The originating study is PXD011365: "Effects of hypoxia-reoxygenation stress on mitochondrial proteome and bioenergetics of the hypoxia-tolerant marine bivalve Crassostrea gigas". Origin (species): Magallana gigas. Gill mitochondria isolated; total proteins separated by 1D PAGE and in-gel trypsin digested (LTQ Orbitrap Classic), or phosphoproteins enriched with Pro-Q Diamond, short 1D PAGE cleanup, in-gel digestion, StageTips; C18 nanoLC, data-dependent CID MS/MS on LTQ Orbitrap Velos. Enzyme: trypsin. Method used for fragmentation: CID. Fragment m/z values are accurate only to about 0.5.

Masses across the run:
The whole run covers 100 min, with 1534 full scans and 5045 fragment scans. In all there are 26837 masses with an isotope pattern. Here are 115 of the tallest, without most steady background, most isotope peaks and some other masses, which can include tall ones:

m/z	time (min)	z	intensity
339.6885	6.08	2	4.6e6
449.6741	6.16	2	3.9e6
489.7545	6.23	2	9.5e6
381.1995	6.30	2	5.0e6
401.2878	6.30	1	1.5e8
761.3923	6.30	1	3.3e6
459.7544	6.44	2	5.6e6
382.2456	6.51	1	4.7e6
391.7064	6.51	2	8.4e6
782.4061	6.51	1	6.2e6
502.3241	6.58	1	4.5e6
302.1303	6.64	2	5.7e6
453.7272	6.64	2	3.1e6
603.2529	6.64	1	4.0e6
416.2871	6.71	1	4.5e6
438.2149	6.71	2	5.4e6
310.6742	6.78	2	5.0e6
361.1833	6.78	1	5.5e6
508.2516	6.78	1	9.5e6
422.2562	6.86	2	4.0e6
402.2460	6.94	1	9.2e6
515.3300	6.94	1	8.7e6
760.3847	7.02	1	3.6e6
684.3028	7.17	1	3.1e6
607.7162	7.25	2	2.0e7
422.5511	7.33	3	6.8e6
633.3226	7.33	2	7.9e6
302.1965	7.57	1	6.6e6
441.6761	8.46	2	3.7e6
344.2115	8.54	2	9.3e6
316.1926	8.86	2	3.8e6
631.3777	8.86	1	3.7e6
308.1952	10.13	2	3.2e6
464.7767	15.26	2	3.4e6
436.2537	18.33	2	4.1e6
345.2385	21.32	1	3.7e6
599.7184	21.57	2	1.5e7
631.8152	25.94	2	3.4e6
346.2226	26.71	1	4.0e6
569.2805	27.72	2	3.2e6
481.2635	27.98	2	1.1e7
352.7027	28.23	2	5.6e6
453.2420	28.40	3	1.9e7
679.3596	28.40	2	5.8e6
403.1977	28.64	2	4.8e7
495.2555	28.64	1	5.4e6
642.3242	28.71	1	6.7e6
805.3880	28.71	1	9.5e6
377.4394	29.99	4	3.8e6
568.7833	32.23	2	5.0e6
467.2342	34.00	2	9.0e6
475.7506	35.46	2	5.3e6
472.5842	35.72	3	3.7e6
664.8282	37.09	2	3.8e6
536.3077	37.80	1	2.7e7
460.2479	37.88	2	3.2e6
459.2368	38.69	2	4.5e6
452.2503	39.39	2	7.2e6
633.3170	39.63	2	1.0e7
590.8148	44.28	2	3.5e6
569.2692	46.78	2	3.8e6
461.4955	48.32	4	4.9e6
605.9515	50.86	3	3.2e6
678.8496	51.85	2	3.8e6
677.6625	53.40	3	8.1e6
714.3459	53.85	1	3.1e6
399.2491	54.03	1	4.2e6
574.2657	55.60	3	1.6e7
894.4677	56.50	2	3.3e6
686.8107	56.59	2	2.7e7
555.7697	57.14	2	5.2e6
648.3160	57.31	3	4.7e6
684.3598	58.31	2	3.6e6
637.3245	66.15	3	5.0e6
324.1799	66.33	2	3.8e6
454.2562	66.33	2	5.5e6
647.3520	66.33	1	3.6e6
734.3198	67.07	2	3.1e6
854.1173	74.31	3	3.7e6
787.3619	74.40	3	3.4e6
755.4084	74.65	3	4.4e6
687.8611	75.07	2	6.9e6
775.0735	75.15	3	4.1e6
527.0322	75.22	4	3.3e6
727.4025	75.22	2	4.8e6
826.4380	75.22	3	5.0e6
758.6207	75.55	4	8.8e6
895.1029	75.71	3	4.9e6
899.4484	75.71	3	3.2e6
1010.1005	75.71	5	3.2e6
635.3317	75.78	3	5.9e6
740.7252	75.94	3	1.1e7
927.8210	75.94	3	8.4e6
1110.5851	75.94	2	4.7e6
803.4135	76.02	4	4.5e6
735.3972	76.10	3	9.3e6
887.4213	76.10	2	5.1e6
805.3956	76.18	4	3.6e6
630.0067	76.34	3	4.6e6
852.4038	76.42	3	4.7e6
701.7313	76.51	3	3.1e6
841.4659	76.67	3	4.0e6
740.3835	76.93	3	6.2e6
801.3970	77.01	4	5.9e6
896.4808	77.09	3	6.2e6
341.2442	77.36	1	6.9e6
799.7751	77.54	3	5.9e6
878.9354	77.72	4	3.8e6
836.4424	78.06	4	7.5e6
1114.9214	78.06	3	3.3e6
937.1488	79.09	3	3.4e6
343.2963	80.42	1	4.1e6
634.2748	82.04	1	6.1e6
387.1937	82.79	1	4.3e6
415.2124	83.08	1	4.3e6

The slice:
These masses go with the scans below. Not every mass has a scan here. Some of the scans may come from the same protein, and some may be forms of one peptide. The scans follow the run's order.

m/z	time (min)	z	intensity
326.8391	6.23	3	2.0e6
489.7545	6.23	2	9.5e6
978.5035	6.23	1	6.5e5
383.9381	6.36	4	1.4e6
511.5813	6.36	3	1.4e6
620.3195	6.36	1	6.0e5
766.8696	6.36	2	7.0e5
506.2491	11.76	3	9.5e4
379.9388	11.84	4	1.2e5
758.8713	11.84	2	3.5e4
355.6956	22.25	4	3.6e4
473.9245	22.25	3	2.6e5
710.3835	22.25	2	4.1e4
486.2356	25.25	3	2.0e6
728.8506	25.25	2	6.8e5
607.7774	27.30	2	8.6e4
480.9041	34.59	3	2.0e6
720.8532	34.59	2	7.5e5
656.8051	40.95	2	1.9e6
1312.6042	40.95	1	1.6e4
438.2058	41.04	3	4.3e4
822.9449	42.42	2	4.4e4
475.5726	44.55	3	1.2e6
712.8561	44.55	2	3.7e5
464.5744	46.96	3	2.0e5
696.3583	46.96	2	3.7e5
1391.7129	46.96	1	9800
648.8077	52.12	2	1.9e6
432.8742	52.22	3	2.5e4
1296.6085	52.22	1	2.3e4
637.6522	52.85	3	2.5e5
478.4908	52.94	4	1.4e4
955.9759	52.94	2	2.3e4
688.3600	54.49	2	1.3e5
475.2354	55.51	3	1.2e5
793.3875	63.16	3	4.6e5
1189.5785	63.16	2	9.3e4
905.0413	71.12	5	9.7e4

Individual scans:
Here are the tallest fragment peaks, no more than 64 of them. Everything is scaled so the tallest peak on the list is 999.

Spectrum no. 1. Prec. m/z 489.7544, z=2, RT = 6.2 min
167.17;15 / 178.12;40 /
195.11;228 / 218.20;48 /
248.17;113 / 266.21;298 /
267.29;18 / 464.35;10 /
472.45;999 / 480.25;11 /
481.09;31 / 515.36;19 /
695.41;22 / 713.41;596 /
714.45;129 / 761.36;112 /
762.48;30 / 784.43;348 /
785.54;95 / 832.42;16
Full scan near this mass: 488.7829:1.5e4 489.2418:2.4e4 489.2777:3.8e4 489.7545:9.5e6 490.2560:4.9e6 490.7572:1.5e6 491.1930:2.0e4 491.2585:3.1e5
Candidate: GHAPTPAEAK - 99%
Protein: Uncharacterized protein (CGI_10005411, K1R4R5, Magallana gigas)
Peak identities:
ion	m/z
y7	713.41
y8	784.43
b3	266.21
b2	195.11
y7 iso1	714.45
b3-18	248.17
b8	761.36
y8 iso1	785.54
y2	218.20
b2-17	178.12
b8 iso1	762.48
y7-18	695.41
b9	832.42
a2	167.17

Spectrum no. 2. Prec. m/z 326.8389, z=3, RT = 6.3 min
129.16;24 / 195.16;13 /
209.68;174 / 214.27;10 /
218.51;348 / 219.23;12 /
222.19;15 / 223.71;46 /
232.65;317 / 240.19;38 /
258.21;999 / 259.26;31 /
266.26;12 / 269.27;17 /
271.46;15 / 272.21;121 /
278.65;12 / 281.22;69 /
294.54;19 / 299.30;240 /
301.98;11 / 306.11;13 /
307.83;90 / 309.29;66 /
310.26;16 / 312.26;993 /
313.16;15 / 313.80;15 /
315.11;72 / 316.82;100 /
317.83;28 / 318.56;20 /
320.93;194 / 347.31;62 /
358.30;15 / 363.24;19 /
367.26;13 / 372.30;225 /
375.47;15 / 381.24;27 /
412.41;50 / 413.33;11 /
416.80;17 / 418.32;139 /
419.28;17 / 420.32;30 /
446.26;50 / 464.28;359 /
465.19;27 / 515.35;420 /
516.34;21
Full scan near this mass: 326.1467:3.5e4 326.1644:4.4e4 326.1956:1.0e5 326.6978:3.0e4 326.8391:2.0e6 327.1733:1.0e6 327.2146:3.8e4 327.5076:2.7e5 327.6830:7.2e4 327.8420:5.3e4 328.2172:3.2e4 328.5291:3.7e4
Candidate: GHAPTPAEAK - 99%
Protein: Uncharacterized protein (CGI_10005411, K1R4R5, Magallana gigas)
Peak identities:
ion	m/z
y5^2+	258.21
y5	515.35
b5	464.28
b5^2+	232.65
b8-18^2+	372.30
parent-18^3+	320.93
y4^2+	209.68
y4	418.32
b6-18^2+	272.21
b7^2+	316.82
b7-18^2+ or y9^3+	307.83
b6^2+	281.22
y3	347.31
b5-18	446.26
b5-18^2+	223.71
b8^2+	381.24
b5 iso1	465.19
y1-18	129.16
y5 iso1	516.34
y4 iso1	419.28

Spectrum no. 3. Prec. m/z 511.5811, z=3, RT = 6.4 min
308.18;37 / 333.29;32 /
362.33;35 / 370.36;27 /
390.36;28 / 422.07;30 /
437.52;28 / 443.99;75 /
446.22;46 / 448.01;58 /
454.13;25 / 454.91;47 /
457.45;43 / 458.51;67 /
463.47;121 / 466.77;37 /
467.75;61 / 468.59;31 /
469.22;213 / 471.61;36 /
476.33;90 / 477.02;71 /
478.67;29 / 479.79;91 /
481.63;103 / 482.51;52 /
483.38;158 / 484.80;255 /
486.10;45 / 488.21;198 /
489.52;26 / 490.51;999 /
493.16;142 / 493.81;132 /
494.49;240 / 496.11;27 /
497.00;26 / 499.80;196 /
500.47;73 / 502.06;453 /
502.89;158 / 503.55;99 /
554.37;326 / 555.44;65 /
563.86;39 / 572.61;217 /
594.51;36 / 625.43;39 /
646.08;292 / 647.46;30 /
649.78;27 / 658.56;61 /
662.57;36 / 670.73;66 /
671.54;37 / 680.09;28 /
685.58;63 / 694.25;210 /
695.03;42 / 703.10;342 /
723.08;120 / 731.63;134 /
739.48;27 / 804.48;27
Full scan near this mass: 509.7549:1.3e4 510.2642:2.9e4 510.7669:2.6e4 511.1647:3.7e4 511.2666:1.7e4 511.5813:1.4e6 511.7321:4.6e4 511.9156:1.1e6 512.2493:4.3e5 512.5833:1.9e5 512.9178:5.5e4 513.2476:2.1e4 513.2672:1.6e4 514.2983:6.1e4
Candidate: AGNFKEM[Oxidation]NAAHQAK - 99%
Protein: Uncharacterized protein (CGI_10005411, K1R4R5, Magallana gigas)
Peak identities:
ion	m/z
b9^2+	490.51
y12^2+	703.10
y5	554.37
y11^2+	646.08
y10^2+	572.61
y12^3+	469.22
y13^3+	488.21
y4	483.38
y13^2+	731.63
y5 iso1	555.44
y6	625.43
b6	647.46
y7	739.48

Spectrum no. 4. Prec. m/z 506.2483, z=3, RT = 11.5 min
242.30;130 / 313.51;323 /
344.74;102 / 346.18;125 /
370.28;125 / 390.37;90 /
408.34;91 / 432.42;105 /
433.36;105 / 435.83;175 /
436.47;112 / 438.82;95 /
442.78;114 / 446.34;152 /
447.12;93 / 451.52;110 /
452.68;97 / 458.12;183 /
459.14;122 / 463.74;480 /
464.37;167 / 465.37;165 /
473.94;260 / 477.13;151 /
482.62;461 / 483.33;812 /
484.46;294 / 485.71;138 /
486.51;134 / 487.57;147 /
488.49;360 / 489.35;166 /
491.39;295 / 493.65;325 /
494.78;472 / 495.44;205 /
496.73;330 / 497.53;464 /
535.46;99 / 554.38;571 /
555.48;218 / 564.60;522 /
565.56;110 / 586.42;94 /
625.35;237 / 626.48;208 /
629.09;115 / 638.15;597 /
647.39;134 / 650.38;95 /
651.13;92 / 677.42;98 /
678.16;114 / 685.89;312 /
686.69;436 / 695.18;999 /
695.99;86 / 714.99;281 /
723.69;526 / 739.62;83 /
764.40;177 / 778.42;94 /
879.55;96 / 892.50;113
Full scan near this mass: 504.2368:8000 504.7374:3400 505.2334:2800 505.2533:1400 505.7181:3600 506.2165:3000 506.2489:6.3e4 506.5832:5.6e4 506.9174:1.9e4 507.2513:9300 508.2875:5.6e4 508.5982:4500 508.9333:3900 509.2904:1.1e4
Compared with scan 3, the neutral mass is about 16.00 Da lighter. The peaks in common include that scan's b6, y4, y5, y6 and y7. Shifted by that mass, divided by the ion's charge: scan 3's y10^2+ to 564.60, y11^2+ to 638.15, y12^2+ to 695.18, y12^3+ to 463.74, y13^2+ to 723.69.
Candidate: AGNFKEMNAAHQAK - 99%
Protein: Uncharacterized protein (CGI_10005411, K1R4R5, Magallana gigas)
Peak identities:
ion	m/z
y12^2+	695.18
y4	483.33
y11^2+	638.15
y5	554.38
y13^2+	723.69
y10^2+	564.60
y12^3+	463.74
b9^2+ or y13^3+	482.62
y6^2+	313.51
b13^2+	685.89
y4 iso1	484.46
y6	625.35
y5 iso1	555.48
y8^2+	435.83
b6	647.39
y7^2+	370.28
y3	346.18
b8	892.50
b12^2+	650.38
b11^2+	586.42
b7	778.42
y7	739.62

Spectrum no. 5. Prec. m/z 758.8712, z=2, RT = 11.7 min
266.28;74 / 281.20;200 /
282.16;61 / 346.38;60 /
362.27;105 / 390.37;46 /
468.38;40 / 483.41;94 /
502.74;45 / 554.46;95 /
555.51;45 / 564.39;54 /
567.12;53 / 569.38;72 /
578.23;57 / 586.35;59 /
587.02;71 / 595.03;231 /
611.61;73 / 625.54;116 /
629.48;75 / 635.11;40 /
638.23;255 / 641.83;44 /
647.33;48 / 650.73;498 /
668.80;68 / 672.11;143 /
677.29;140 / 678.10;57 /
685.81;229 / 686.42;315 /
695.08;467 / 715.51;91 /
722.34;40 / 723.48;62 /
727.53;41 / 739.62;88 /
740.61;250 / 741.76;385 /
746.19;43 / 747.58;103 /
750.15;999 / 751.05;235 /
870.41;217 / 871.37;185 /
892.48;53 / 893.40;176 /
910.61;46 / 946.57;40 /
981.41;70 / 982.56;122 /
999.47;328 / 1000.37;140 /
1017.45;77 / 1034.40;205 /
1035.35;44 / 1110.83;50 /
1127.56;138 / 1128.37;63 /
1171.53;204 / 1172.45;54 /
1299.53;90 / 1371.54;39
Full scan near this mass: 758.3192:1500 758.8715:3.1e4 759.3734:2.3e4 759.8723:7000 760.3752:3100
Same neutral mass as scan 4, in a different charge state and at about the same time. Recurring here: that scan's b8, b12^2+, y4, y5, y6, y10^2+, y12^2+ and y13^2+.
Candidate: AGNFKEMNAAHQAK - 99%
Protein: Uncharacterized protein (CGI_10005411, K1R4R5, Magallana gigas)
Peak identities:
ion	m/z
parent-18^2+	750.15
b12^2+	650.73
y12^2+	695.08
y9	999.47
b13^2+ or y12-18^2+	685.81
y8	870.41
b10	1034.40
b11	1171.53
y9 iso1	1000.37
y10	1127.56
y6	625.54
a4	362.27
y5	554.46
y4	483.41
b12	1299.53
b10-17	1017.45
y9-18	981.41
y10 iso1	1128.37
y13^2+	723.48
y10^2+	564.39
b11 iso1	1172.45
b8	892.48
b6	647.33
y5 iso1	555.51
b10 iso1	1035.35
y7-17	722.34

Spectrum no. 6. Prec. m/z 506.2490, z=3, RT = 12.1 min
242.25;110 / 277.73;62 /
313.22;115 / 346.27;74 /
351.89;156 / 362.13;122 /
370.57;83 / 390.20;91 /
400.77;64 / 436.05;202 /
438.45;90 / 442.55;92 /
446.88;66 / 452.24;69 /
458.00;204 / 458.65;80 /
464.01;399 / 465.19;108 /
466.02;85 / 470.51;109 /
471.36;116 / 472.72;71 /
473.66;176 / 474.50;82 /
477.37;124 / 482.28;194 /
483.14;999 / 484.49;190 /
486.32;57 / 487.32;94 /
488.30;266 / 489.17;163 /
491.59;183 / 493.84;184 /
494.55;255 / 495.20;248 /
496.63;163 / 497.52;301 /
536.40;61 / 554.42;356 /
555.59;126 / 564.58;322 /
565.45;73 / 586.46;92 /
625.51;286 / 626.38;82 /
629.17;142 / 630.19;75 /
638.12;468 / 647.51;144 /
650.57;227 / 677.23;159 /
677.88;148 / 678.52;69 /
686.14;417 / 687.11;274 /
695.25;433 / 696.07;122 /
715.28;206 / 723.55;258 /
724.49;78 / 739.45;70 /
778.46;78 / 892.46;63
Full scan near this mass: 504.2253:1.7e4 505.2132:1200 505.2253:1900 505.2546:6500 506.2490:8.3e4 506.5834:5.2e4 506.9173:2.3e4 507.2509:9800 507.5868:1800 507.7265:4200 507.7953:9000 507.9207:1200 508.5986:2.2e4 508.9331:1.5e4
Same precursor as scan 4. Shared peaks include that scan's y7, y7^2+, y8^2+, y10^2+, y11^2+, y12^2+, y12^3+ and y13^2+.
Candidate: AGNFKEMNAAHQAK - 99%
Protein: Uncharacterized protein (CGI_10005411, K1R4R5, Magallana gigas)
Peak identities:
ion	m/z
y11^2+	638.12
y12^2+	695.25
b13^2+	686.14
y12^3+	464.01
y5	554.42
y10^2+	564.58
y6	625.51
y13^2+	723.55
b12^2+	650.57
y8^2+	436.05
b9^2+	482.28
b6	647.51
y5 iso1	555.59
b11^2+	586.46
b4	390.20
y7^2+	370.57
y6 iso1	626.38
b7	778.46
y3	346.27
y7	739.45
b8^2+	446.88
b8	892.46
y5^2+	277.73
y5-18	536.40

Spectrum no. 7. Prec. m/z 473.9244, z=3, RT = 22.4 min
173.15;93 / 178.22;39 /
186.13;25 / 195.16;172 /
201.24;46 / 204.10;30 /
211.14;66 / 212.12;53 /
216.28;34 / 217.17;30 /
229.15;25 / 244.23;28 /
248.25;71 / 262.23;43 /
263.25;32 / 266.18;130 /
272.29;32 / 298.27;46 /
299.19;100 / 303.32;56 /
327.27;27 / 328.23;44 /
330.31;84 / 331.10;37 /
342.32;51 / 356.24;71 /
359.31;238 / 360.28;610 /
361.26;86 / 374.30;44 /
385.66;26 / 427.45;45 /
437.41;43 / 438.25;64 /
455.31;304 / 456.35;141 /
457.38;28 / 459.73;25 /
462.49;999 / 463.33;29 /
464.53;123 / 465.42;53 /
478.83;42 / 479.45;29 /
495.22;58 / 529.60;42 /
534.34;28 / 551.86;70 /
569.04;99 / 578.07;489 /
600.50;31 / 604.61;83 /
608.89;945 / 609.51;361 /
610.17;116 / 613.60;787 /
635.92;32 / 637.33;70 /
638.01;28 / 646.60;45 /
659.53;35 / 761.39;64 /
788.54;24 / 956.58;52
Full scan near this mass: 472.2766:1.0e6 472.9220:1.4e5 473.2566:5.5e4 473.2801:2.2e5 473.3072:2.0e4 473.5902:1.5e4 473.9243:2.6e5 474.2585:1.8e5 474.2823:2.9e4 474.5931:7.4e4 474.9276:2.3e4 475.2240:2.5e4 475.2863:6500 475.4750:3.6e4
Compared with scan 2, the neutral mass is about 441.26 Da heavier. Moved by the same mass, divided by the ion's charge: scan 2's y3 to 788.54 (y7 here), y5 to 956.58 (y9 here), y5^2+ to 478.83 (y9^2+ here).
Candidate: GHAPTPAEAKELAK - 99%
Protein: Uncharacterized protein (CGI_10005411, K1R4R5, Magallana gigas)
Peak identities:
ion	m/z
y12^2+	613.60
y11^2+	578.07
y13^3+	455.31
b2	195.16
b3	266.18
y11-18^2+	569.04
b4-18^2+	173.15
y6^2+	330.31
y12-18^2+	604.61
b3-18	248.25
b8	761.39
y9	956.58
y9^2+	478.83
y6	659.53
y7	788.54

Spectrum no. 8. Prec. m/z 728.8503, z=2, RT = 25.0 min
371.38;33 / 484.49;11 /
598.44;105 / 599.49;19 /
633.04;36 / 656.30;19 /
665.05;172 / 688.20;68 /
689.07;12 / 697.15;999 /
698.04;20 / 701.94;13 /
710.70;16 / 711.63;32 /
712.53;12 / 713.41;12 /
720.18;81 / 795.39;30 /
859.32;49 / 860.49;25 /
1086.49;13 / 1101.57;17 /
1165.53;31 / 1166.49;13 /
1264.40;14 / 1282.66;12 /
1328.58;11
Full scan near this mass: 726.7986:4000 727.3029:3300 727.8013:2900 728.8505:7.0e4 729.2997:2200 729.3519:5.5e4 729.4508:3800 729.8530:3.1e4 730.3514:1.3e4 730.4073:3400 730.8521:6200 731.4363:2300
Candidate: KYGM[Oxidation]TM[Oxidation]DNLPVR - 99%
Protein: Uncharacterized protein (CGI_10005411, K1R4R5, Magallana gigas)
Peak identities:
ion	m/z
y11^2+	665.05
y5	598.44
parent-18^2+	720.18
b7	859.32
y3	371.38
y5 iso1	599.49
b9	1086.49
b11	1282.66

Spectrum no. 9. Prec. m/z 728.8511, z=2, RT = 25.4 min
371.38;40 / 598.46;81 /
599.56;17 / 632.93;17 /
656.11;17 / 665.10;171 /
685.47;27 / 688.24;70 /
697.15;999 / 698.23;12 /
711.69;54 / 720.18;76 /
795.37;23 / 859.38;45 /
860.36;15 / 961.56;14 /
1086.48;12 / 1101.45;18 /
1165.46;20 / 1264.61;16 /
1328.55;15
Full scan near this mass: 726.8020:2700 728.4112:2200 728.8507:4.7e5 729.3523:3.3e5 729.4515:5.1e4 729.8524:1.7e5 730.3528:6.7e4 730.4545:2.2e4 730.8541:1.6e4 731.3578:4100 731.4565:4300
The same precursor as scan 8 and at about the same time. Shared peaks include scan 8's b7, b9, y3, y5 and y11^2+.
Candidate: KYGM[Oxidation]TM[Oxidation]DNLPVR - 99%
Protein: Uncharacterized protein (CGI_10005411, K1R4R5, Magallana gigas)
Peak identities:
ion	m/z
y11^2+	665.10
y5	598.46
b7	859.38
y3	371.38
y5 iso1	599.56
b11-18	1264.61
b7 iso1	860.36
b9	1086.48

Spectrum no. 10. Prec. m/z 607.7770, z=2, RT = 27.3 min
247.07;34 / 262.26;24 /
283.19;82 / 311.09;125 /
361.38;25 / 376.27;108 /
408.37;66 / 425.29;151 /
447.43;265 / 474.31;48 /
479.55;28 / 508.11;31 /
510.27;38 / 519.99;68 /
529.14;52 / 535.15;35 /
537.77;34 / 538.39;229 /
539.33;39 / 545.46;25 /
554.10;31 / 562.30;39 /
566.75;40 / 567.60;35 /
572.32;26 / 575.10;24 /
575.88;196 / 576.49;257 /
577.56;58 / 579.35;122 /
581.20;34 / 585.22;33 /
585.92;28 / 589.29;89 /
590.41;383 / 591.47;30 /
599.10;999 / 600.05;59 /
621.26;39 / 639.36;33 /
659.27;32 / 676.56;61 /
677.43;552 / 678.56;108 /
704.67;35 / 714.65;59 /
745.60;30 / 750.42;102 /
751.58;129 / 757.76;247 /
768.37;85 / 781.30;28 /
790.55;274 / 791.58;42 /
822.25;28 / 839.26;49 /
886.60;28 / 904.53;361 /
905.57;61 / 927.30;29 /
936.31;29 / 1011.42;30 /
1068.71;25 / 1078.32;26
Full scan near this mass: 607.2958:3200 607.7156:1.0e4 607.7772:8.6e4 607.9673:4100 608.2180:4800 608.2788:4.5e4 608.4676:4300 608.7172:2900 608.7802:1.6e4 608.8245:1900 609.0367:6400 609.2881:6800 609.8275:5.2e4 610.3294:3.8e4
Candidate: M[Oxidation]YNLTEANSR - 99%
Protein: ATP synthase-coupling factor 6, mitochondrial (A0A8W8L2N3, Magallana gigas)
Peak identities:
ion	m/z
parent-18^2+	599.10
y6	677.43
y8	904.53
y7	790.55
y4	447.43
y5	576.49
b4	538.39
b3	425.29
b6-17	751.58
b2	311.09
y3	376.27
y6 iso1	678.56
b6-18	750.42
b6	768.37
a2	283.19
b3-17	408.37
y8 iso1	905.57
y5 iso1	577.56
y7 iso1	791.58
b4 iso1	539.33
a4	510.27
b5	639.36
y8-18	886.60
y2	262.26

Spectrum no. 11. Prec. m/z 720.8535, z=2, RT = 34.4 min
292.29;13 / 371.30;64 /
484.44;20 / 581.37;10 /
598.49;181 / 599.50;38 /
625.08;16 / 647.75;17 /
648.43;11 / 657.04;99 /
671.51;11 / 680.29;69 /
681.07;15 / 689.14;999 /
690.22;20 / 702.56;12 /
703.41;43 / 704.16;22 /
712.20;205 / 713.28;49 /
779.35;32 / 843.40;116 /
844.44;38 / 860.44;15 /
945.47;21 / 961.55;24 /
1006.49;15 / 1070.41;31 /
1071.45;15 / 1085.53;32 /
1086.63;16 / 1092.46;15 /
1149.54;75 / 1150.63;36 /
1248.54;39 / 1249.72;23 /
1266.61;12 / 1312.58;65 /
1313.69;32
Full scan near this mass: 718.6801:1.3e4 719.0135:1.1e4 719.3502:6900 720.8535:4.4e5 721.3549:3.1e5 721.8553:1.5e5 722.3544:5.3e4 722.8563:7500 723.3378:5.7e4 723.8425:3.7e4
Relative to scan 8, this peptide measures about 15.99 Da lighter. Shared peaks include that scan's y3 and y5. Moved by the same mass, divided by the ion's charge: that scan's b7 to 843.40, b9 to 1070.41, b11 to 1266.61, y11^2+ to 657.04.
Candidate: KYGM[Oxidation]TMDNLPVR - 55%; alternatively KYGMTM[Oxidation]DNLPVR - 40%
Protein: Uncharacterized protein (CGI_10005411, K1R4R5, Magallana gigas)
Peak identities, taking the likeliest candidate:
ion	m/z
parent-18^2+	712.20
y5	598.49
b7	843.40
y11^2+	657.04
y11	1312.58
y3	371.30
b11-18	1248.54
y5 iso1	599.50
y11 iso1	1313.69
b9	1070.41
b11-18 iso1	1249.72
y8	945.47
b9 iso1	1071.45
b11	1266.61

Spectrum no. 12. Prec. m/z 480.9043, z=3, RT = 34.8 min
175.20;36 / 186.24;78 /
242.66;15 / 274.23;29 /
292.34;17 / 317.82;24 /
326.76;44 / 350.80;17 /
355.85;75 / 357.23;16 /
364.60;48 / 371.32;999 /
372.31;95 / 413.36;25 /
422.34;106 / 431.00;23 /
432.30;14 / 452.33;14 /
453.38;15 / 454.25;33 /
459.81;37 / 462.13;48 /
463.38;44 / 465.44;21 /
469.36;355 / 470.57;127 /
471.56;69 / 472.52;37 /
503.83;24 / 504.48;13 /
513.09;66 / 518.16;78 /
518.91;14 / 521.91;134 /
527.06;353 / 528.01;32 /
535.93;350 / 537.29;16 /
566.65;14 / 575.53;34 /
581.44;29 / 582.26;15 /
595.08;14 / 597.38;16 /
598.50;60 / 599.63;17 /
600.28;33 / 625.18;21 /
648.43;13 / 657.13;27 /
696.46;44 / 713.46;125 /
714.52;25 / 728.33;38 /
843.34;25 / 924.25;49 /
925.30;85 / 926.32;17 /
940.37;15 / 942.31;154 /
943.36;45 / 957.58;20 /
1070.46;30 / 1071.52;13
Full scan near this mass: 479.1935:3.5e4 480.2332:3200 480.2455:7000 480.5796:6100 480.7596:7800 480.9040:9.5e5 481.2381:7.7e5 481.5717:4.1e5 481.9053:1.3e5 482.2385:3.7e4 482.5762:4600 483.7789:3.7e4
Relative to scan 8, the neutral mass is about 15.99 Da lighter. Recurring here: that scan's y3 and y5. Moved by the same mass, divided by the ion's charge: scan 8's b7 to 843.34, b9 to 1070.46, y11^2+ to 657.13.
Candidate: KYGMTM[Oxidation]DNLPVR - 60%; alternatively KYGM[Oxidation]TMDNLPVR - 40%
Protein: Uncharacterized protein (CGI_10005411, K1R4R5, Magallana gigas)
Peak identities, taking the likeliest candidate:
ion	m/z
y3	371.32
b9-18^2+	527.06
b9^2+	535.93
y6	713.46
b7^2+	422.34
y3 iso1	372.31
y3^2+	186.24
y5	598.50
y6-17	696.46
b6	728.33
b9	1070.46
y11^2+	657.13
y6 iso1	714.52
b7	843.34
y7^2+	431.00
y5 iso1	599.63
b9 iso1	1071.52

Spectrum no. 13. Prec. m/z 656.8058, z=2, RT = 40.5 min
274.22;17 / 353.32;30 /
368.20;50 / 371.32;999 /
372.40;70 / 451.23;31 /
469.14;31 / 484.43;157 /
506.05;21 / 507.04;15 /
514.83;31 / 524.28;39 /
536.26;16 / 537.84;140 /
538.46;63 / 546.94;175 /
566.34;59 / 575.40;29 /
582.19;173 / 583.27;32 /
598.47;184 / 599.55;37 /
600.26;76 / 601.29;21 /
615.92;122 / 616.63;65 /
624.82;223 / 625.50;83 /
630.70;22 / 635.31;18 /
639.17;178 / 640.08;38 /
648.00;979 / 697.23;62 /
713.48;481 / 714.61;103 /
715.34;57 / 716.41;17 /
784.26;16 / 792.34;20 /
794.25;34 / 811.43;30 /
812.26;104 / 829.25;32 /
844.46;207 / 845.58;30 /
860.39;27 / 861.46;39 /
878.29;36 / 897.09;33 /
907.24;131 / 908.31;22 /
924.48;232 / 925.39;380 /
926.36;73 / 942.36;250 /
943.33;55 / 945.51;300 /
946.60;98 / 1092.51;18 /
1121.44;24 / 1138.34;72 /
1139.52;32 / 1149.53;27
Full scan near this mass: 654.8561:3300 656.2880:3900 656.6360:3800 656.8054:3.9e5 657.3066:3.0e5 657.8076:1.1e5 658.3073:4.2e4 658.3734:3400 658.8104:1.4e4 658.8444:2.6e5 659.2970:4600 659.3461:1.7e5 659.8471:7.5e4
Relative to scan 8, the neutral mass is about 144.09 Da lighter. Recurring here: that scan's y3 and y5. Shifted by that mass: that scan's b7 to 715.34 (b6 here), b9 to 942.36 (b8 here).
Candidate: YGM[Oxidation]TMDNLPVR - 99%
Protein: Uncharacterized protein (CGI_10005411, K1R4R5, Magallana gigas)
Peak identities:
ion	m/z
y3	371.32
parent-18^2+	648.00
y6	713.48
b8-17	925.39
y8	945.51
b8	942.36
b8-18	924.48
y7	844.46
y5	598.47
y9^2+	546.94
b5-18	582.19
y4	484.43
y9-18^2+	537.84
b7-17	812.26
y6 iso1	714.61
y8 iso1	946.60
b5	600.26
b8-17 iso1	926.36
y3 iso1	372.40
b6-18	697.23
b6	715.34
b8 iso1	943.33
b3	368.20
y5 iso1	599.55
b7	829.25
b5-18 iso1	583.27
b4	469.14
b4-18	451.23
b7-18	811.43
y7 iso1	845.58
y3-18	353.32
y10^2+	575.40
y10	1149.53
b10-17	1121.44
b5 iso1	601.29
y9	1092.51
y2	274.22
b6 iso1	716.41

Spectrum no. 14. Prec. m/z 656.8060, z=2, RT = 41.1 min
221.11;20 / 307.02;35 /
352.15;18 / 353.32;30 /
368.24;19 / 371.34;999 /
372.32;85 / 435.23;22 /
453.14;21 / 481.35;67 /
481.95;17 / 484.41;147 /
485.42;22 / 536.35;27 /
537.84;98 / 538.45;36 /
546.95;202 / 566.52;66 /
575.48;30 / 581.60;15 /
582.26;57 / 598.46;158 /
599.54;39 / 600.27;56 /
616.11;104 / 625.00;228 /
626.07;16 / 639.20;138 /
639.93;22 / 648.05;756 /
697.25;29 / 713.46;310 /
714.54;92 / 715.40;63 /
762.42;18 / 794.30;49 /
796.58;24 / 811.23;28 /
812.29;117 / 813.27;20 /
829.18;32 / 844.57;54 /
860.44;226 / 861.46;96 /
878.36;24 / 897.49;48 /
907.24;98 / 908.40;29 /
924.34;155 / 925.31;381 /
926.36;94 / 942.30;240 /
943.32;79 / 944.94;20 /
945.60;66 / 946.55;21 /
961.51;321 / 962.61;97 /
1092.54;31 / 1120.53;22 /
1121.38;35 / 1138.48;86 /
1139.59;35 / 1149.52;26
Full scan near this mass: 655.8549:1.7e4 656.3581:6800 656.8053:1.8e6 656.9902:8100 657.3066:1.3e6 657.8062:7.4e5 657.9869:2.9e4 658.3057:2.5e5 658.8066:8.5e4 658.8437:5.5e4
The same precursor as scan 13. A modification may sit on another residue here, which would move the fragments between the two sites. Shared peaks include scan 13's y3, y4, y5, y6, y9, y9^2+, y10 and y10^2+.
Candidate: YGMTM[Oxidation]DNLPVR - 99%
Protein: Uncharacterized protein (CGI_10005411, K1R4R5, Magallana gigas)
Peak identities:
ion	m/z
y3	371.34
parent-18^2+	648.05
b8-17	925.31
y8	961.51
y6	713.46
b8	942.30
y7	860.44
y9^2+	546.95
y5	598.46
b8-18	924.34
y4	484.41
b7-17	812.29
y9-18^2+	537.84
y8 iso1	962.61
y7 iso1	861.46
b8-17 iso1	926.36
y6 iso1	714.54
b10	1138.48
y3 iso1	372.32
b8 iso1	943.32
y8^2+	481.35
b5-18	582.26
b5	600.27
y5 iso1	599.54
b10 iso1	1139.59
b7	829.18
y9	1092.54
y3-18	353.32
y10^2+	575.48
b6-18	697.25
b7-18	811.23
y10	1149.52
b10-18	1120.53
y4 iso1	485.42
b4-18	435.23
b4	453.14
b2	221.11
b7-17 iso1	813.27
b3	352.15

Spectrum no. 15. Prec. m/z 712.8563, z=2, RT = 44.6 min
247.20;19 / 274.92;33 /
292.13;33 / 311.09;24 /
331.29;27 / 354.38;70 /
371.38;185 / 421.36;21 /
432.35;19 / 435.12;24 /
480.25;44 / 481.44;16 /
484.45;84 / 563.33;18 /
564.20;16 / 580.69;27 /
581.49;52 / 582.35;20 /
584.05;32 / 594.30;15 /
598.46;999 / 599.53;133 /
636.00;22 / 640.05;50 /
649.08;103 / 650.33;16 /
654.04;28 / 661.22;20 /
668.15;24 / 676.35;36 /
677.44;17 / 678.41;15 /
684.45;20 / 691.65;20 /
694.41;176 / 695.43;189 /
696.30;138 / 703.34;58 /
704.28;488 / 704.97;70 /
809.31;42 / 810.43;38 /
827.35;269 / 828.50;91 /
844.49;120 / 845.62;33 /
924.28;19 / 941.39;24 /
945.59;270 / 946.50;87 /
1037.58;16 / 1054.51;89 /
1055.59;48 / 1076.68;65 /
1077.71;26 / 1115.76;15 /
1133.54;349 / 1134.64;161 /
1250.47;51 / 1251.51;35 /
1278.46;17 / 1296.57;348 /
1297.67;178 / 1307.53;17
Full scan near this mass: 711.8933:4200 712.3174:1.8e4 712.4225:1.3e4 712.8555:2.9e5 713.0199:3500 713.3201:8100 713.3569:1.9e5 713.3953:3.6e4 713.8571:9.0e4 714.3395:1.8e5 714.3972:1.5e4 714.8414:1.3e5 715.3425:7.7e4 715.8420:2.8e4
Against scan 8, this peptide measures about 31.99 Da lighter. The peaks in common include that scan's y3 and y5. Shifted by that mass, divided by the ion's charge: that scan's b7 to 827.35, b9 to 1054.51, b11 to 1250.47, y11^2+ to 649.08.
Candidate: KYGMTMDNLPVR - 99%
Protein: Uncharacterized protein (CGI_10005411, K1R4R5, Magallana gigas)
Peak identities:
ion	m/z
y5	598.46
parent-18^2+	704.28
y10	1133.54
y11	1296.57
y8	945.59
b7	827.35
b6-17 or y6-18	695.43
y3	371.38
y11 iso1	1297.67
b6-18	694.41
y5 iso1	599.53
y7	844.49
y11^2+	649.08
b7 iso1	828.50
b9	1054.51
y8 iso1	946.50
y4	484.45
y3-17	354.38
y9	1076.68
b11	1250.47
b9 iso1	1055.59
b4	480.25
b7-18	809.31
b11 iso1	1251.51
y7 iso1	845.62
b2	292.13
b3-18	331.29
y9 iso1	1077.71
b8	941.39
a6	684.45
b5-18	563.33
b4 iso1	481.44

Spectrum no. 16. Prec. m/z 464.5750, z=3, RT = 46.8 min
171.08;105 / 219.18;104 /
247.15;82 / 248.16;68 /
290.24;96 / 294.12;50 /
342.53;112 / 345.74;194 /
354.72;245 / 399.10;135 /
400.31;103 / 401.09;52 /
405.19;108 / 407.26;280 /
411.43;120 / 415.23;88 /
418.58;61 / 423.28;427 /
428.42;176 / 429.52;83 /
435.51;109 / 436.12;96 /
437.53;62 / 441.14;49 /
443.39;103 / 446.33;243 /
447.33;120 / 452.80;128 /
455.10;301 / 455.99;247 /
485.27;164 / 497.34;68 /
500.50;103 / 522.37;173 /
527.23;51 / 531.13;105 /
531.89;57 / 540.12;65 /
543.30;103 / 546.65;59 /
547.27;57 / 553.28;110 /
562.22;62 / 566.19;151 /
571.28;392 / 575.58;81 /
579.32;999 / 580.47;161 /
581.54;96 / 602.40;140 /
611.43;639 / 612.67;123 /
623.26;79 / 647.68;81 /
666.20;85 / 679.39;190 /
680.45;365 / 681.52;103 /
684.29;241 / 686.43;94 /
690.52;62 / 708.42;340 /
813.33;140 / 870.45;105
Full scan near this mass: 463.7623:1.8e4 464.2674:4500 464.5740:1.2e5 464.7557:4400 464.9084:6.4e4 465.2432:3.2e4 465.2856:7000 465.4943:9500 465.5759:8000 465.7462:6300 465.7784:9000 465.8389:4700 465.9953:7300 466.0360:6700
Candidate: AVEVTALEGVEM[Oxidation]K - 99%
Protein: ATP synthase-coupling factor 6, mitochondrial (A0A8W8L2N3, Magallana gigas)
Peak identities:
ion	m/z
y5	579.32
y11^2+	611.43
y3	423.28
b6	571.28
y6	708.42
b8^2+	407.26
y6^2+	354.72
b7	684.29
y4	522.37
b10^2+	485.27
y5 iso1	580.47
b8	813.33
b4	399.10
y7^2+	411.43
y3-18	405.19
b2	171.08
b9	870.45
b9^2+	436.12
y5^2+	290.24
b12^2+	623.26
y9^2+	497.34
y5-17	562.22
y10^2+	546.65
y2	294.12

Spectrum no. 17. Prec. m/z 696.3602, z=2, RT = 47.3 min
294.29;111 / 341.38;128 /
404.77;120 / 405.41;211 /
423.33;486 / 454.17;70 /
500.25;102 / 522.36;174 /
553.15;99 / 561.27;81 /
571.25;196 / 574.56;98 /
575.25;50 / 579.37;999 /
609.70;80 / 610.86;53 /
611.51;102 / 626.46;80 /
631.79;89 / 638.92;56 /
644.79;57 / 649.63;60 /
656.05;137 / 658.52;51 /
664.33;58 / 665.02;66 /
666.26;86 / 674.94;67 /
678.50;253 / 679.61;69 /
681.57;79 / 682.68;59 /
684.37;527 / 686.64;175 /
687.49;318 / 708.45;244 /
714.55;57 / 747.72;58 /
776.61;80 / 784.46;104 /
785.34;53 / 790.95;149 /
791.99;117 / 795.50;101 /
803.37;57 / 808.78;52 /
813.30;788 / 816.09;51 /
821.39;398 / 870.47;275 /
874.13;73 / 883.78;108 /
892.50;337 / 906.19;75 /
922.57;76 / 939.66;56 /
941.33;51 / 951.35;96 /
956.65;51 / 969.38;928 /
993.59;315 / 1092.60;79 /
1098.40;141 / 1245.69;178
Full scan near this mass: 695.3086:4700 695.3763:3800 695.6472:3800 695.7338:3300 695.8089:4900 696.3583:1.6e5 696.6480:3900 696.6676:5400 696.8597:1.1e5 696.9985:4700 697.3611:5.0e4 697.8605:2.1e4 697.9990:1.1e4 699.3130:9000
The same neutral mass as scan 16, in a different charge state and at about the same time. Recurring here: that scan's b8, b9, y2, y3, y4, y5, y6 and y11^2+.
Candidate: AVEVTALEGVEM[Oxidation]K - 99%
Protein: ATP synthase-coupling factor 6, mitochondrial (A0A8W8L2N3, Magallana gigas)
Peak identities:
ion	m/z
y5	579.37
b10	969.38
b8	813.30
b7	684.37
y3	423.33
y7	821.39
y8	892.50
parent-18^2+	687.49
y9	993.59
b9	870.47
y6	708.45
b6	571.25
b12	1245.69
y4	522.36
b11	1098.40
y2	294.29
y11^2+	611.51
b5	500.25
b8-18	795.50
y5-18	561.27
y10	1092.60
y7-18	803.37

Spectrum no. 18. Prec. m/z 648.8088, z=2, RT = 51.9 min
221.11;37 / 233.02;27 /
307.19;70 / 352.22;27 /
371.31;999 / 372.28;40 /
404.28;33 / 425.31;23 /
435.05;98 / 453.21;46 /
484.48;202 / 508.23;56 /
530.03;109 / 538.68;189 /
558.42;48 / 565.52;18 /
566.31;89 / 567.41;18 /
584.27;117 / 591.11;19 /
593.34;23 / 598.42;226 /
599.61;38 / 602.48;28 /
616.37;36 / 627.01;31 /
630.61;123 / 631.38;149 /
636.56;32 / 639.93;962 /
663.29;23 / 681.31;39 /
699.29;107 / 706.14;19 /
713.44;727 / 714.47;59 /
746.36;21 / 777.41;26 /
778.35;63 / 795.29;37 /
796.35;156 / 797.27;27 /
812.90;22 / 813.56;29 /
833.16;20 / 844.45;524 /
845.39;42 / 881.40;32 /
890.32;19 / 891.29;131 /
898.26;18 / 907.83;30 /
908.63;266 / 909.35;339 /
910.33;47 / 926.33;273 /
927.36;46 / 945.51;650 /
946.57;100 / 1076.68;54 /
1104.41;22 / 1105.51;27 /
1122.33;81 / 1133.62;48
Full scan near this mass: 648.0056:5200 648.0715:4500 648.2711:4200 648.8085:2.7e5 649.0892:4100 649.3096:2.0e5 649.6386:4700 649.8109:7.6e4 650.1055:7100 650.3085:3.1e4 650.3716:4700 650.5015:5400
Compared with scan 13, this peptide measures about 15.99 Da lighter. The peaks in common include that scan's y3, y4, y5, y6, y7 and y8. Moved by the same mass: scan 13's b3 to 352.22, b4 to 453.21, b5 to 584.27, b6 to 699.29, b8 to 926.33.
Candidate: YGMTMDNLPVR - 99%
Protein: Uncharacterized protein (CGI_10005411, K1R4R5, Magallana gigas)
Peak identities:
ion	m/z
y3	371.31
parent-18^2+	639.93
y6	713.44
y8	945.51
y7	844.45
b8-17	909.35
b8	926.33
y5	598.42
y4	484.48
y9^2+	538.68
b7-17	796.35
b5	584.27
y9-18^2+	530.03
b6	699.29
y8 iso1	946.57
b5-18	566.31
y6 iso1	714.47
y9	1076.68
y10	1133.62
b8-17 iso1	910.33
b8 iso1	927.36
b4	453.21
y7 iso1	845.39
y3 iso1	372.28
b6-18	681.31
y5 iso1	599.61
b7-18	795.29
b2	221.11
b10-17	1105.51
b3	352.22
b7-17 iso1	797.27
a4	425.31
b5-18 iso1	567.41

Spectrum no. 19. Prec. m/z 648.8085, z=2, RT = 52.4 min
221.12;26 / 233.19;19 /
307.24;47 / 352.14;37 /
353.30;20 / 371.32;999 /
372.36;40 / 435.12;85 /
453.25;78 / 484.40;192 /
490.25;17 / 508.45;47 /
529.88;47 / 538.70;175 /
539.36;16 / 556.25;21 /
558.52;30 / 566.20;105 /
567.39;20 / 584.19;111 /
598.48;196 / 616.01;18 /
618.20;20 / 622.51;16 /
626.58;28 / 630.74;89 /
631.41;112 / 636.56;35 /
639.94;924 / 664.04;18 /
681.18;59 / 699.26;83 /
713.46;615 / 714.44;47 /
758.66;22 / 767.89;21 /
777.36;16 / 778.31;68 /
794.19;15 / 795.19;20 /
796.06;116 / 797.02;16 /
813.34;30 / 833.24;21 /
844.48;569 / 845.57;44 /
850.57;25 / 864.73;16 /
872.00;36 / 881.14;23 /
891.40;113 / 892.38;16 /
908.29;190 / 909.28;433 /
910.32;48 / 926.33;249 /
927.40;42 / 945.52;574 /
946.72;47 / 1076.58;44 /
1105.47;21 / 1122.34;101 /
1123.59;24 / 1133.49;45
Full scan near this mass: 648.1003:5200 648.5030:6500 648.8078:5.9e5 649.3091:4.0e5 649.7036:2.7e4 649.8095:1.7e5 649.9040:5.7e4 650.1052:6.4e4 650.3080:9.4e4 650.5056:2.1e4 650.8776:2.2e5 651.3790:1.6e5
The same precursor as scan 18. Shared peaks include that scan's y4, y5, y6, y7, y8, y9, y9^2+ and y10.
Candidate: YGMTMDNLPVR - 99%
Protein: Uncharacterized protein (CGI_10005411, K1R4R5, Magallana gigas)
Peak identities:
ion	m/z
y3	371.32
parent-18^2+	639.94
y6	713.46
y8	945.52
y7	844.48
b8	926.33
y5	598.48
y4	484.40
b8-18	908.29
y9^2+	538.70
b5	584.19
b5-18	566.20
b4-18	435.12
b6	699.26
b4	453.25
b6-18	681.18
y6 iso1	714.44
y8 iso1	946.72
y10	1133.49
y9	1076.58
y7 iso1	845.57
b8 iso1	927.40
y3 iso1	372.36
b3	352.14
b7	813.34
b2	221.12
b10-17	1105.47
a5	556.25

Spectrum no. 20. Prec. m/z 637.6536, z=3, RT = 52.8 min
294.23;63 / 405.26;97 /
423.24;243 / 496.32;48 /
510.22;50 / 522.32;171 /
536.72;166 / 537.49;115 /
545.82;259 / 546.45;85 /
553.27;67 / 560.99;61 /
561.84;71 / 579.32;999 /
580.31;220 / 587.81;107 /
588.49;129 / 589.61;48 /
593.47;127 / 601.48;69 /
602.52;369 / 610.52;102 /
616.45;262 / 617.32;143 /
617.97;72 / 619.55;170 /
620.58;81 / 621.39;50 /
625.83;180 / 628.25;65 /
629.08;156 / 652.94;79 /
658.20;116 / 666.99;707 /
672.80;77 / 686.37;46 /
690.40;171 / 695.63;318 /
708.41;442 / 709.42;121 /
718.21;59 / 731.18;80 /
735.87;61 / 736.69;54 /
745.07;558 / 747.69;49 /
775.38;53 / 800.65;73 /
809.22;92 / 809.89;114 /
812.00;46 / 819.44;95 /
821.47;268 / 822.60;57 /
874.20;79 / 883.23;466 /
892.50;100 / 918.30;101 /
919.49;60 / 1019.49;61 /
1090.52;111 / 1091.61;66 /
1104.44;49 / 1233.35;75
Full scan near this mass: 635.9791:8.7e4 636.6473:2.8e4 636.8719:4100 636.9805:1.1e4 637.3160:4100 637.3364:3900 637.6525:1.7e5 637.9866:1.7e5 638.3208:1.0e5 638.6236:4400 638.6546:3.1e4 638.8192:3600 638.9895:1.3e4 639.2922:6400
Relative to scan 17, the neutral mass is about 519.23 Da heavier. Recurring here: that scan's y2, y3, y4, y5, y6, y7 and y8. Shifted by that mass: scan 17's b5 to 1019.49 (b9 here), b6 to 1090.52 (b10 here).
Candidate: FEDKAVEVTALEGVEM[Oxidation]K - 99%
Protein: ATP synthase-coupling factor 6, mitochondrial (A0A8W8L2N3, Magallana gigas)
Peak identities:
ion	m/z
y5	579.32
b12^2+	666.99
b14^2+	745.07
b16^2+	883.23
y6	708.41
b11^2+	602.52
b13^2+	695.63
y7	821.47
b10^2+ or y15^3+	545.82
y3	423.24
y5 iso1	580.31
b6	690.40
y4	522.32
b10-18^2+	536.72
b11-18^2+	593.47
y6 iso1	709.42
b10	1090.52
y8	892.50
y3-18	405.26
b7	819.44
b10 iso1	1091.61
y2	294.23
b9	1019.49
y7 iso1	822.60
b9^2+	510.22
b13-18^2+	686.37

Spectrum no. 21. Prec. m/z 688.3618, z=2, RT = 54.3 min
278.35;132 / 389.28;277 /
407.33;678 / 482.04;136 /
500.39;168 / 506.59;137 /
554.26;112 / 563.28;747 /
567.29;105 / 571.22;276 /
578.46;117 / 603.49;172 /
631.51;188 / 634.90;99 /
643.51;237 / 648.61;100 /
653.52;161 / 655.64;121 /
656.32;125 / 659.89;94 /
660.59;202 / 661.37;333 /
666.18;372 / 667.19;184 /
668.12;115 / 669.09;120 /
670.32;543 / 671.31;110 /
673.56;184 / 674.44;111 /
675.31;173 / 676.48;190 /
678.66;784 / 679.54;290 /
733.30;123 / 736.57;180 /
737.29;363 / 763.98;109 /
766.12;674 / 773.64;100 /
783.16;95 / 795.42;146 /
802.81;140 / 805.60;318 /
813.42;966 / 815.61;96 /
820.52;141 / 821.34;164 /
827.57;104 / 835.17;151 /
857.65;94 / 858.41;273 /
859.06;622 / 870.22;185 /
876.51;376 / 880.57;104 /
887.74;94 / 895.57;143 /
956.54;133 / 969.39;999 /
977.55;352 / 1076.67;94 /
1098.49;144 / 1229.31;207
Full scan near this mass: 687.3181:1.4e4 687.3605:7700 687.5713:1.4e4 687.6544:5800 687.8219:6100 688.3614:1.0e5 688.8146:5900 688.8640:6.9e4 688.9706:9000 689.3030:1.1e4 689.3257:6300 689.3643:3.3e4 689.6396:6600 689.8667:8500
Compared with scan 16, this peptide measures about 15.99 Da lighter. Shared peaks include scan 16's b6 and b8. Moved by the same mass, divided by the ion's charge: scan 16's y2 to 278.35, y3 to 407.33, y5 to 563.28, y11^2+ to 603.49.
Candidate: AVEVTALEGVEMK - 99%
Protein: ATP synthase-coupling factor 6, mitochondrial (A0A8W8L2N3, Magallana gigas)
Peak identities:
ion	m/z
b10	969.39
b8	813.42
y5	563.28
y3	407.33
y8	876.51
y9	977.55
y7	805.60
b6	571.22
y8-18	858.41
y6-17	675.31
y11^2+	603.49
b5	500.39
b8-18	795.42
b11	1098.49
y2	278.35
y10	1076.67

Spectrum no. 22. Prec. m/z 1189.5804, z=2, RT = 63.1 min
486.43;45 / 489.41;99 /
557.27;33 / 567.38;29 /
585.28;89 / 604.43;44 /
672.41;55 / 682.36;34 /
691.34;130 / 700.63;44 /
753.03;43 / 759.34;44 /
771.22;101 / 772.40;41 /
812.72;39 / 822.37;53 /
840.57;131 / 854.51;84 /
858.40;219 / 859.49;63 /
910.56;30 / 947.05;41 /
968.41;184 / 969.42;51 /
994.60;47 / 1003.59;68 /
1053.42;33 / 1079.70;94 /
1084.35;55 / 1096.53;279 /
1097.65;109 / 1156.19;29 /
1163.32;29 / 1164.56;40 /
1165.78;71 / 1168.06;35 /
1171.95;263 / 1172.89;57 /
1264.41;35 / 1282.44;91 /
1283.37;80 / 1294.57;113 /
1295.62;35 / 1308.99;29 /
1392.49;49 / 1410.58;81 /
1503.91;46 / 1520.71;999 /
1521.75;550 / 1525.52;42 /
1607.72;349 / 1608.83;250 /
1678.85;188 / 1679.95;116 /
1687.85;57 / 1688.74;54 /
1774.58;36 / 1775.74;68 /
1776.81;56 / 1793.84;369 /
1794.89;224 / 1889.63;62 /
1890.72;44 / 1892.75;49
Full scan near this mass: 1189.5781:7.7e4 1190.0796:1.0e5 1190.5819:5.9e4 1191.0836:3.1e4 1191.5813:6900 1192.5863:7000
Candidate: SGEVLVDASPEVVQNYSDSLNR - 99%
Protein: ATP synthase-coupling factor 6, mitochondrial (A0A8W8L2N3, Magallana gigas)
Peak identities:
ion	m/z
y13	1520.71
y13 iso1	1521.75
y16	1793.84
y14	1607.72
y9	1096.53
y14 iso1	1608.83
y16 iso1	1794.89
b9	858.40
y15	1678.85
y8	968.41
y6	691.34
y15 iso1	1679.95
y11	1294.57
y9 iso1	1097.65
b8	771.22
y4	489.41
b6	585.28
y7	854.51
b14	1410.58
y18^2+	1003.59
y16-18	1775.74
b9 iso1	859.49
b16	1687.85
b11	1084.35
a7	672.41
b16 iso1	1688.74
y8 iso1	969.42
y17	1892.75
y5	604.43
b8 iso1	772.40
y17^2+	947.05
y11 iso1	1295.62
b7-18	682.36
a6	557.27
b6-18	567.38

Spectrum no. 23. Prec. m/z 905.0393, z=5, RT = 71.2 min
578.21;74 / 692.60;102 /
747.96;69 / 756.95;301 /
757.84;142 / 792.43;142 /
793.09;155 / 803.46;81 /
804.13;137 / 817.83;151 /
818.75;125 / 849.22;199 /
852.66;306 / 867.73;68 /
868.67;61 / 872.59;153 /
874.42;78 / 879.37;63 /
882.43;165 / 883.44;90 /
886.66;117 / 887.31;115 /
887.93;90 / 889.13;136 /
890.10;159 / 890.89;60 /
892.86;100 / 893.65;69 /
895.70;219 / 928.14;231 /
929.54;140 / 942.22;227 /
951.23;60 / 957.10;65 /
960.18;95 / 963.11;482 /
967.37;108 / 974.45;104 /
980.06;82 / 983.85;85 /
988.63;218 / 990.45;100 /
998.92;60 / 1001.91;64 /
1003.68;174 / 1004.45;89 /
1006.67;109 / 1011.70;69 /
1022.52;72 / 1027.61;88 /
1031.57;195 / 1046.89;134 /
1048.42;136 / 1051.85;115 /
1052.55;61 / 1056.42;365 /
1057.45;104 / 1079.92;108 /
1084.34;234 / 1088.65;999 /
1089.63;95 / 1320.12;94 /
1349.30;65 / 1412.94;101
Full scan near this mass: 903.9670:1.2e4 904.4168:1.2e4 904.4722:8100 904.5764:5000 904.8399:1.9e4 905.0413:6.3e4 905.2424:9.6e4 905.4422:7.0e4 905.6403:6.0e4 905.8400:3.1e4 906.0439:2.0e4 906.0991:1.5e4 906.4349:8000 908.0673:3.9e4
Candidate: AVEVTALEGVEM[Oxidation]KNFTTEFPEDKIELAEDNPHNLEFNQR at M+1 - 60%; alternatively other - 40%
Protein: ATP synthase-coupling factor 6, mitochondrial (A0A8W8L2N3, Magallana gigas), if the peptide is right
Peak identities:
ion	m/z
y24^3+	963.11
y21^3+	852.66
y12^2+	756.95
y22^3+	895.70
b27^3+	1003.68
b15^2+	817.83
y13^2+	792.43
y11^2+	692.60
b25^2+	1412.94
b26^3+	980.06

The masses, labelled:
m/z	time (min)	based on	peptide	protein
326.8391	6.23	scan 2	GHAPTPAEAK	Uncharacterized protein (K1R4R5)
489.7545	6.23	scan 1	GHAPTPAEAK	Uncharacterized protein (K1R4R5)
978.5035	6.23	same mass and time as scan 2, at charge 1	GHAPTPAEAK	Uncharacterized protein (K1R4R5)
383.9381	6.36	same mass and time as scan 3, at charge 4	AGNFKEM[Oxidation]NAAHQAK	Uncharacterized protein (K1R4R5)
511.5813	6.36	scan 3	AGNFKEM[Oxidation]NAAHQAK	Uncharacterized protein (K1R4R5)
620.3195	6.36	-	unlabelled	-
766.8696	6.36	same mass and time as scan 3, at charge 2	AGNFKEM[Oxidation]NAAHQAK	Uncharacterized protein (K1R4R5)
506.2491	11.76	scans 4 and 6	AGNFKEMNAAHQAK	Uncharacterized protein (K1R4R5)
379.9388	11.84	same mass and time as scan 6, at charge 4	AGNFKEMNAAHQAK	Uncharacterized protein (K1R4R5)
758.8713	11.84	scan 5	AGNFKEMNAAHQAK	Uncharacterized protein (K1R4R5)
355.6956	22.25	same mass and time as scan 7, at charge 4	GHAPTPAEAKELAK	Uncharacterized protein (K1R4R5)
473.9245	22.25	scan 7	GHAPTPAEAKELAK	Uncharacterized protein (K1R4R5)
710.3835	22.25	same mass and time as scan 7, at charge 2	GHAPTPAEAKELAK	Uncharacterized protein (K1R4R5)
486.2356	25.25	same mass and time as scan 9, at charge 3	KYGM[Oxidation]TM[Oxidation]DNLPVR	Uncharacterized protein (K1R4R5)
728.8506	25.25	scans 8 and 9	KYGM[Oxidation]TM[Oxidation]DNLPVR	Uncharacterized protein (K1R4R5)
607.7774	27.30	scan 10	M[Oxidation]YNLTEANSR	ATP synthase-coupling factor 6, mitochondrial (A0A8W8L2N3)
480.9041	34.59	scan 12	KYGMTM[Oxidation]DNLPVR (site uncertain)	Uncharacterized protein (K1R4R5)
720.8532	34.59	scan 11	KYGM[Oxidation]TMDNLPVR (site uncertain)	Uncharacterized protein (K1R4R5)
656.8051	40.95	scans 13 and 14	YGM[Oxidation]TMDNLPVR	Uncharacterized protein (K1R4R5)
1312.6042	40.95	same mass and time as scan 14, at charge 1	YGMTM[Oxidation]DNLPVR	Uncharacterized protein (K1R4R5)
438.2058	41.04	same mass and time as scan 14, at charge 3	YGMTM[Oxidation]DNLPVR	Uncharacterized protein (K1R4R5)
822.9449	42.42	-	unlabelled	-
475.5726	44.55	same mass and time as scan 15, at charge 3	KYGMTMDNLPVR	Uncharacterized protein (K1R4R5)
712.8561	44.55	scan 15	KYGMTMDNLPVR	Uncharacterized protein (K1R4R5)
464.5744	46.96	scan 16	AVEVTALEGVEM[Oxidation]K	ATP synthase-coupling factor 6, mitochondrial (A0A8W8L2N3)
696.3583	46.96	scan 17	AVEVTALEGVEM[Oxidation]K	ATP synthase-coupling factor 6, mitochondrial (A0A8W8L2N3)
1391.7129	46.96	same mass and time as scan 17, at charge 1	AVEVTALEGVEM[Oxidation]K	ATP synthase-coupling factor 6, mitochondrial (A0A8W8L2N3)
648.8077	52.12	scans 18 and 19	YGMTMDNLPVR	Uncharacterized protein (K1R4R5)
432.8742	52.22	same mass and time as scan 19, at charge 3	YGMTMDNLPVR	Uncharacterized protein (K1R4R5)
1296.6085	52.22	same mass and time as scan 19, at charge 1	YGMTMDNLPVR	Uncharacterized protein (K1R4R5)
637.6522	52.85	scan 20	FEDKAVEVTALEGVEM[Oxidation]K	ATP synthase-coupling factor 6, mitochondrial (A0A8W8L2N3)
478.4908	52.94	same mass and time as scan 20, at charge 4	FEDKAVEVTALEGVEM[Oxidation]K	ATP synthase-coupling factor 6, mitochondrial (A0A8W8L2N3)
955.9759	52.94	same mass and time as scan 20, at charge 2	FEDKAVEVTALEGVEM[Oxidation]K	ATP synthase-coupling factor 6, mitochondrial (A0A8W8L2N3)
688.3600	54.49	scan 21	AVEVTALEGVEMK	ATP synthase-coupling factor 6, mitochondrial (A0A8W8L2N3)
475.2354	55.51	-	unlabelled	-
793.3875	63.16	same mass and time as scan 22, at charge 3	SGEVLVDASPEVVQNYSDSLNR	ATP synthase-coupling factor 6, mitochondrial (A0A8W8L2N3)
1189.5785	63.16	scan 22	SGEVLVDASPEVVQNYSDSLNR	ATP synthase-coupling factor 6, mitochondrial (A0A8W8L2N3)
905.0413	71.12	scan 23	AVEVTALEGVEM[Oxidation]KNFTTEFPEDKIELAEDNPHNLEFNQR at M+1 (uncertain)	ATP synthase-coupling factor 6, mitochondrial (A0A8W8L2N3), if the peptide is right

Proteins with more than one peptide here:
- Scans 1, 2, 3, 4, 5, 6, 7, 8, 9, 11, 12, 13, 14, 15, 18 and 19: 5 peptides of Uncharacterized protein (CGI_10005411, K1R4R5, Magallana gigas). These scans cover residues 21-60 of its 100 residues.
- Scans 10, 16, 17, 20, 21 and 22: 4 peptides of ATP synthase-coupling factor 6, mitochondrial (A0A8W8L2N3, Magallana gigas). These scans cover residues 70-91, 95-104 and 111-127 of its 173 residues. Scan 23 may belong here too.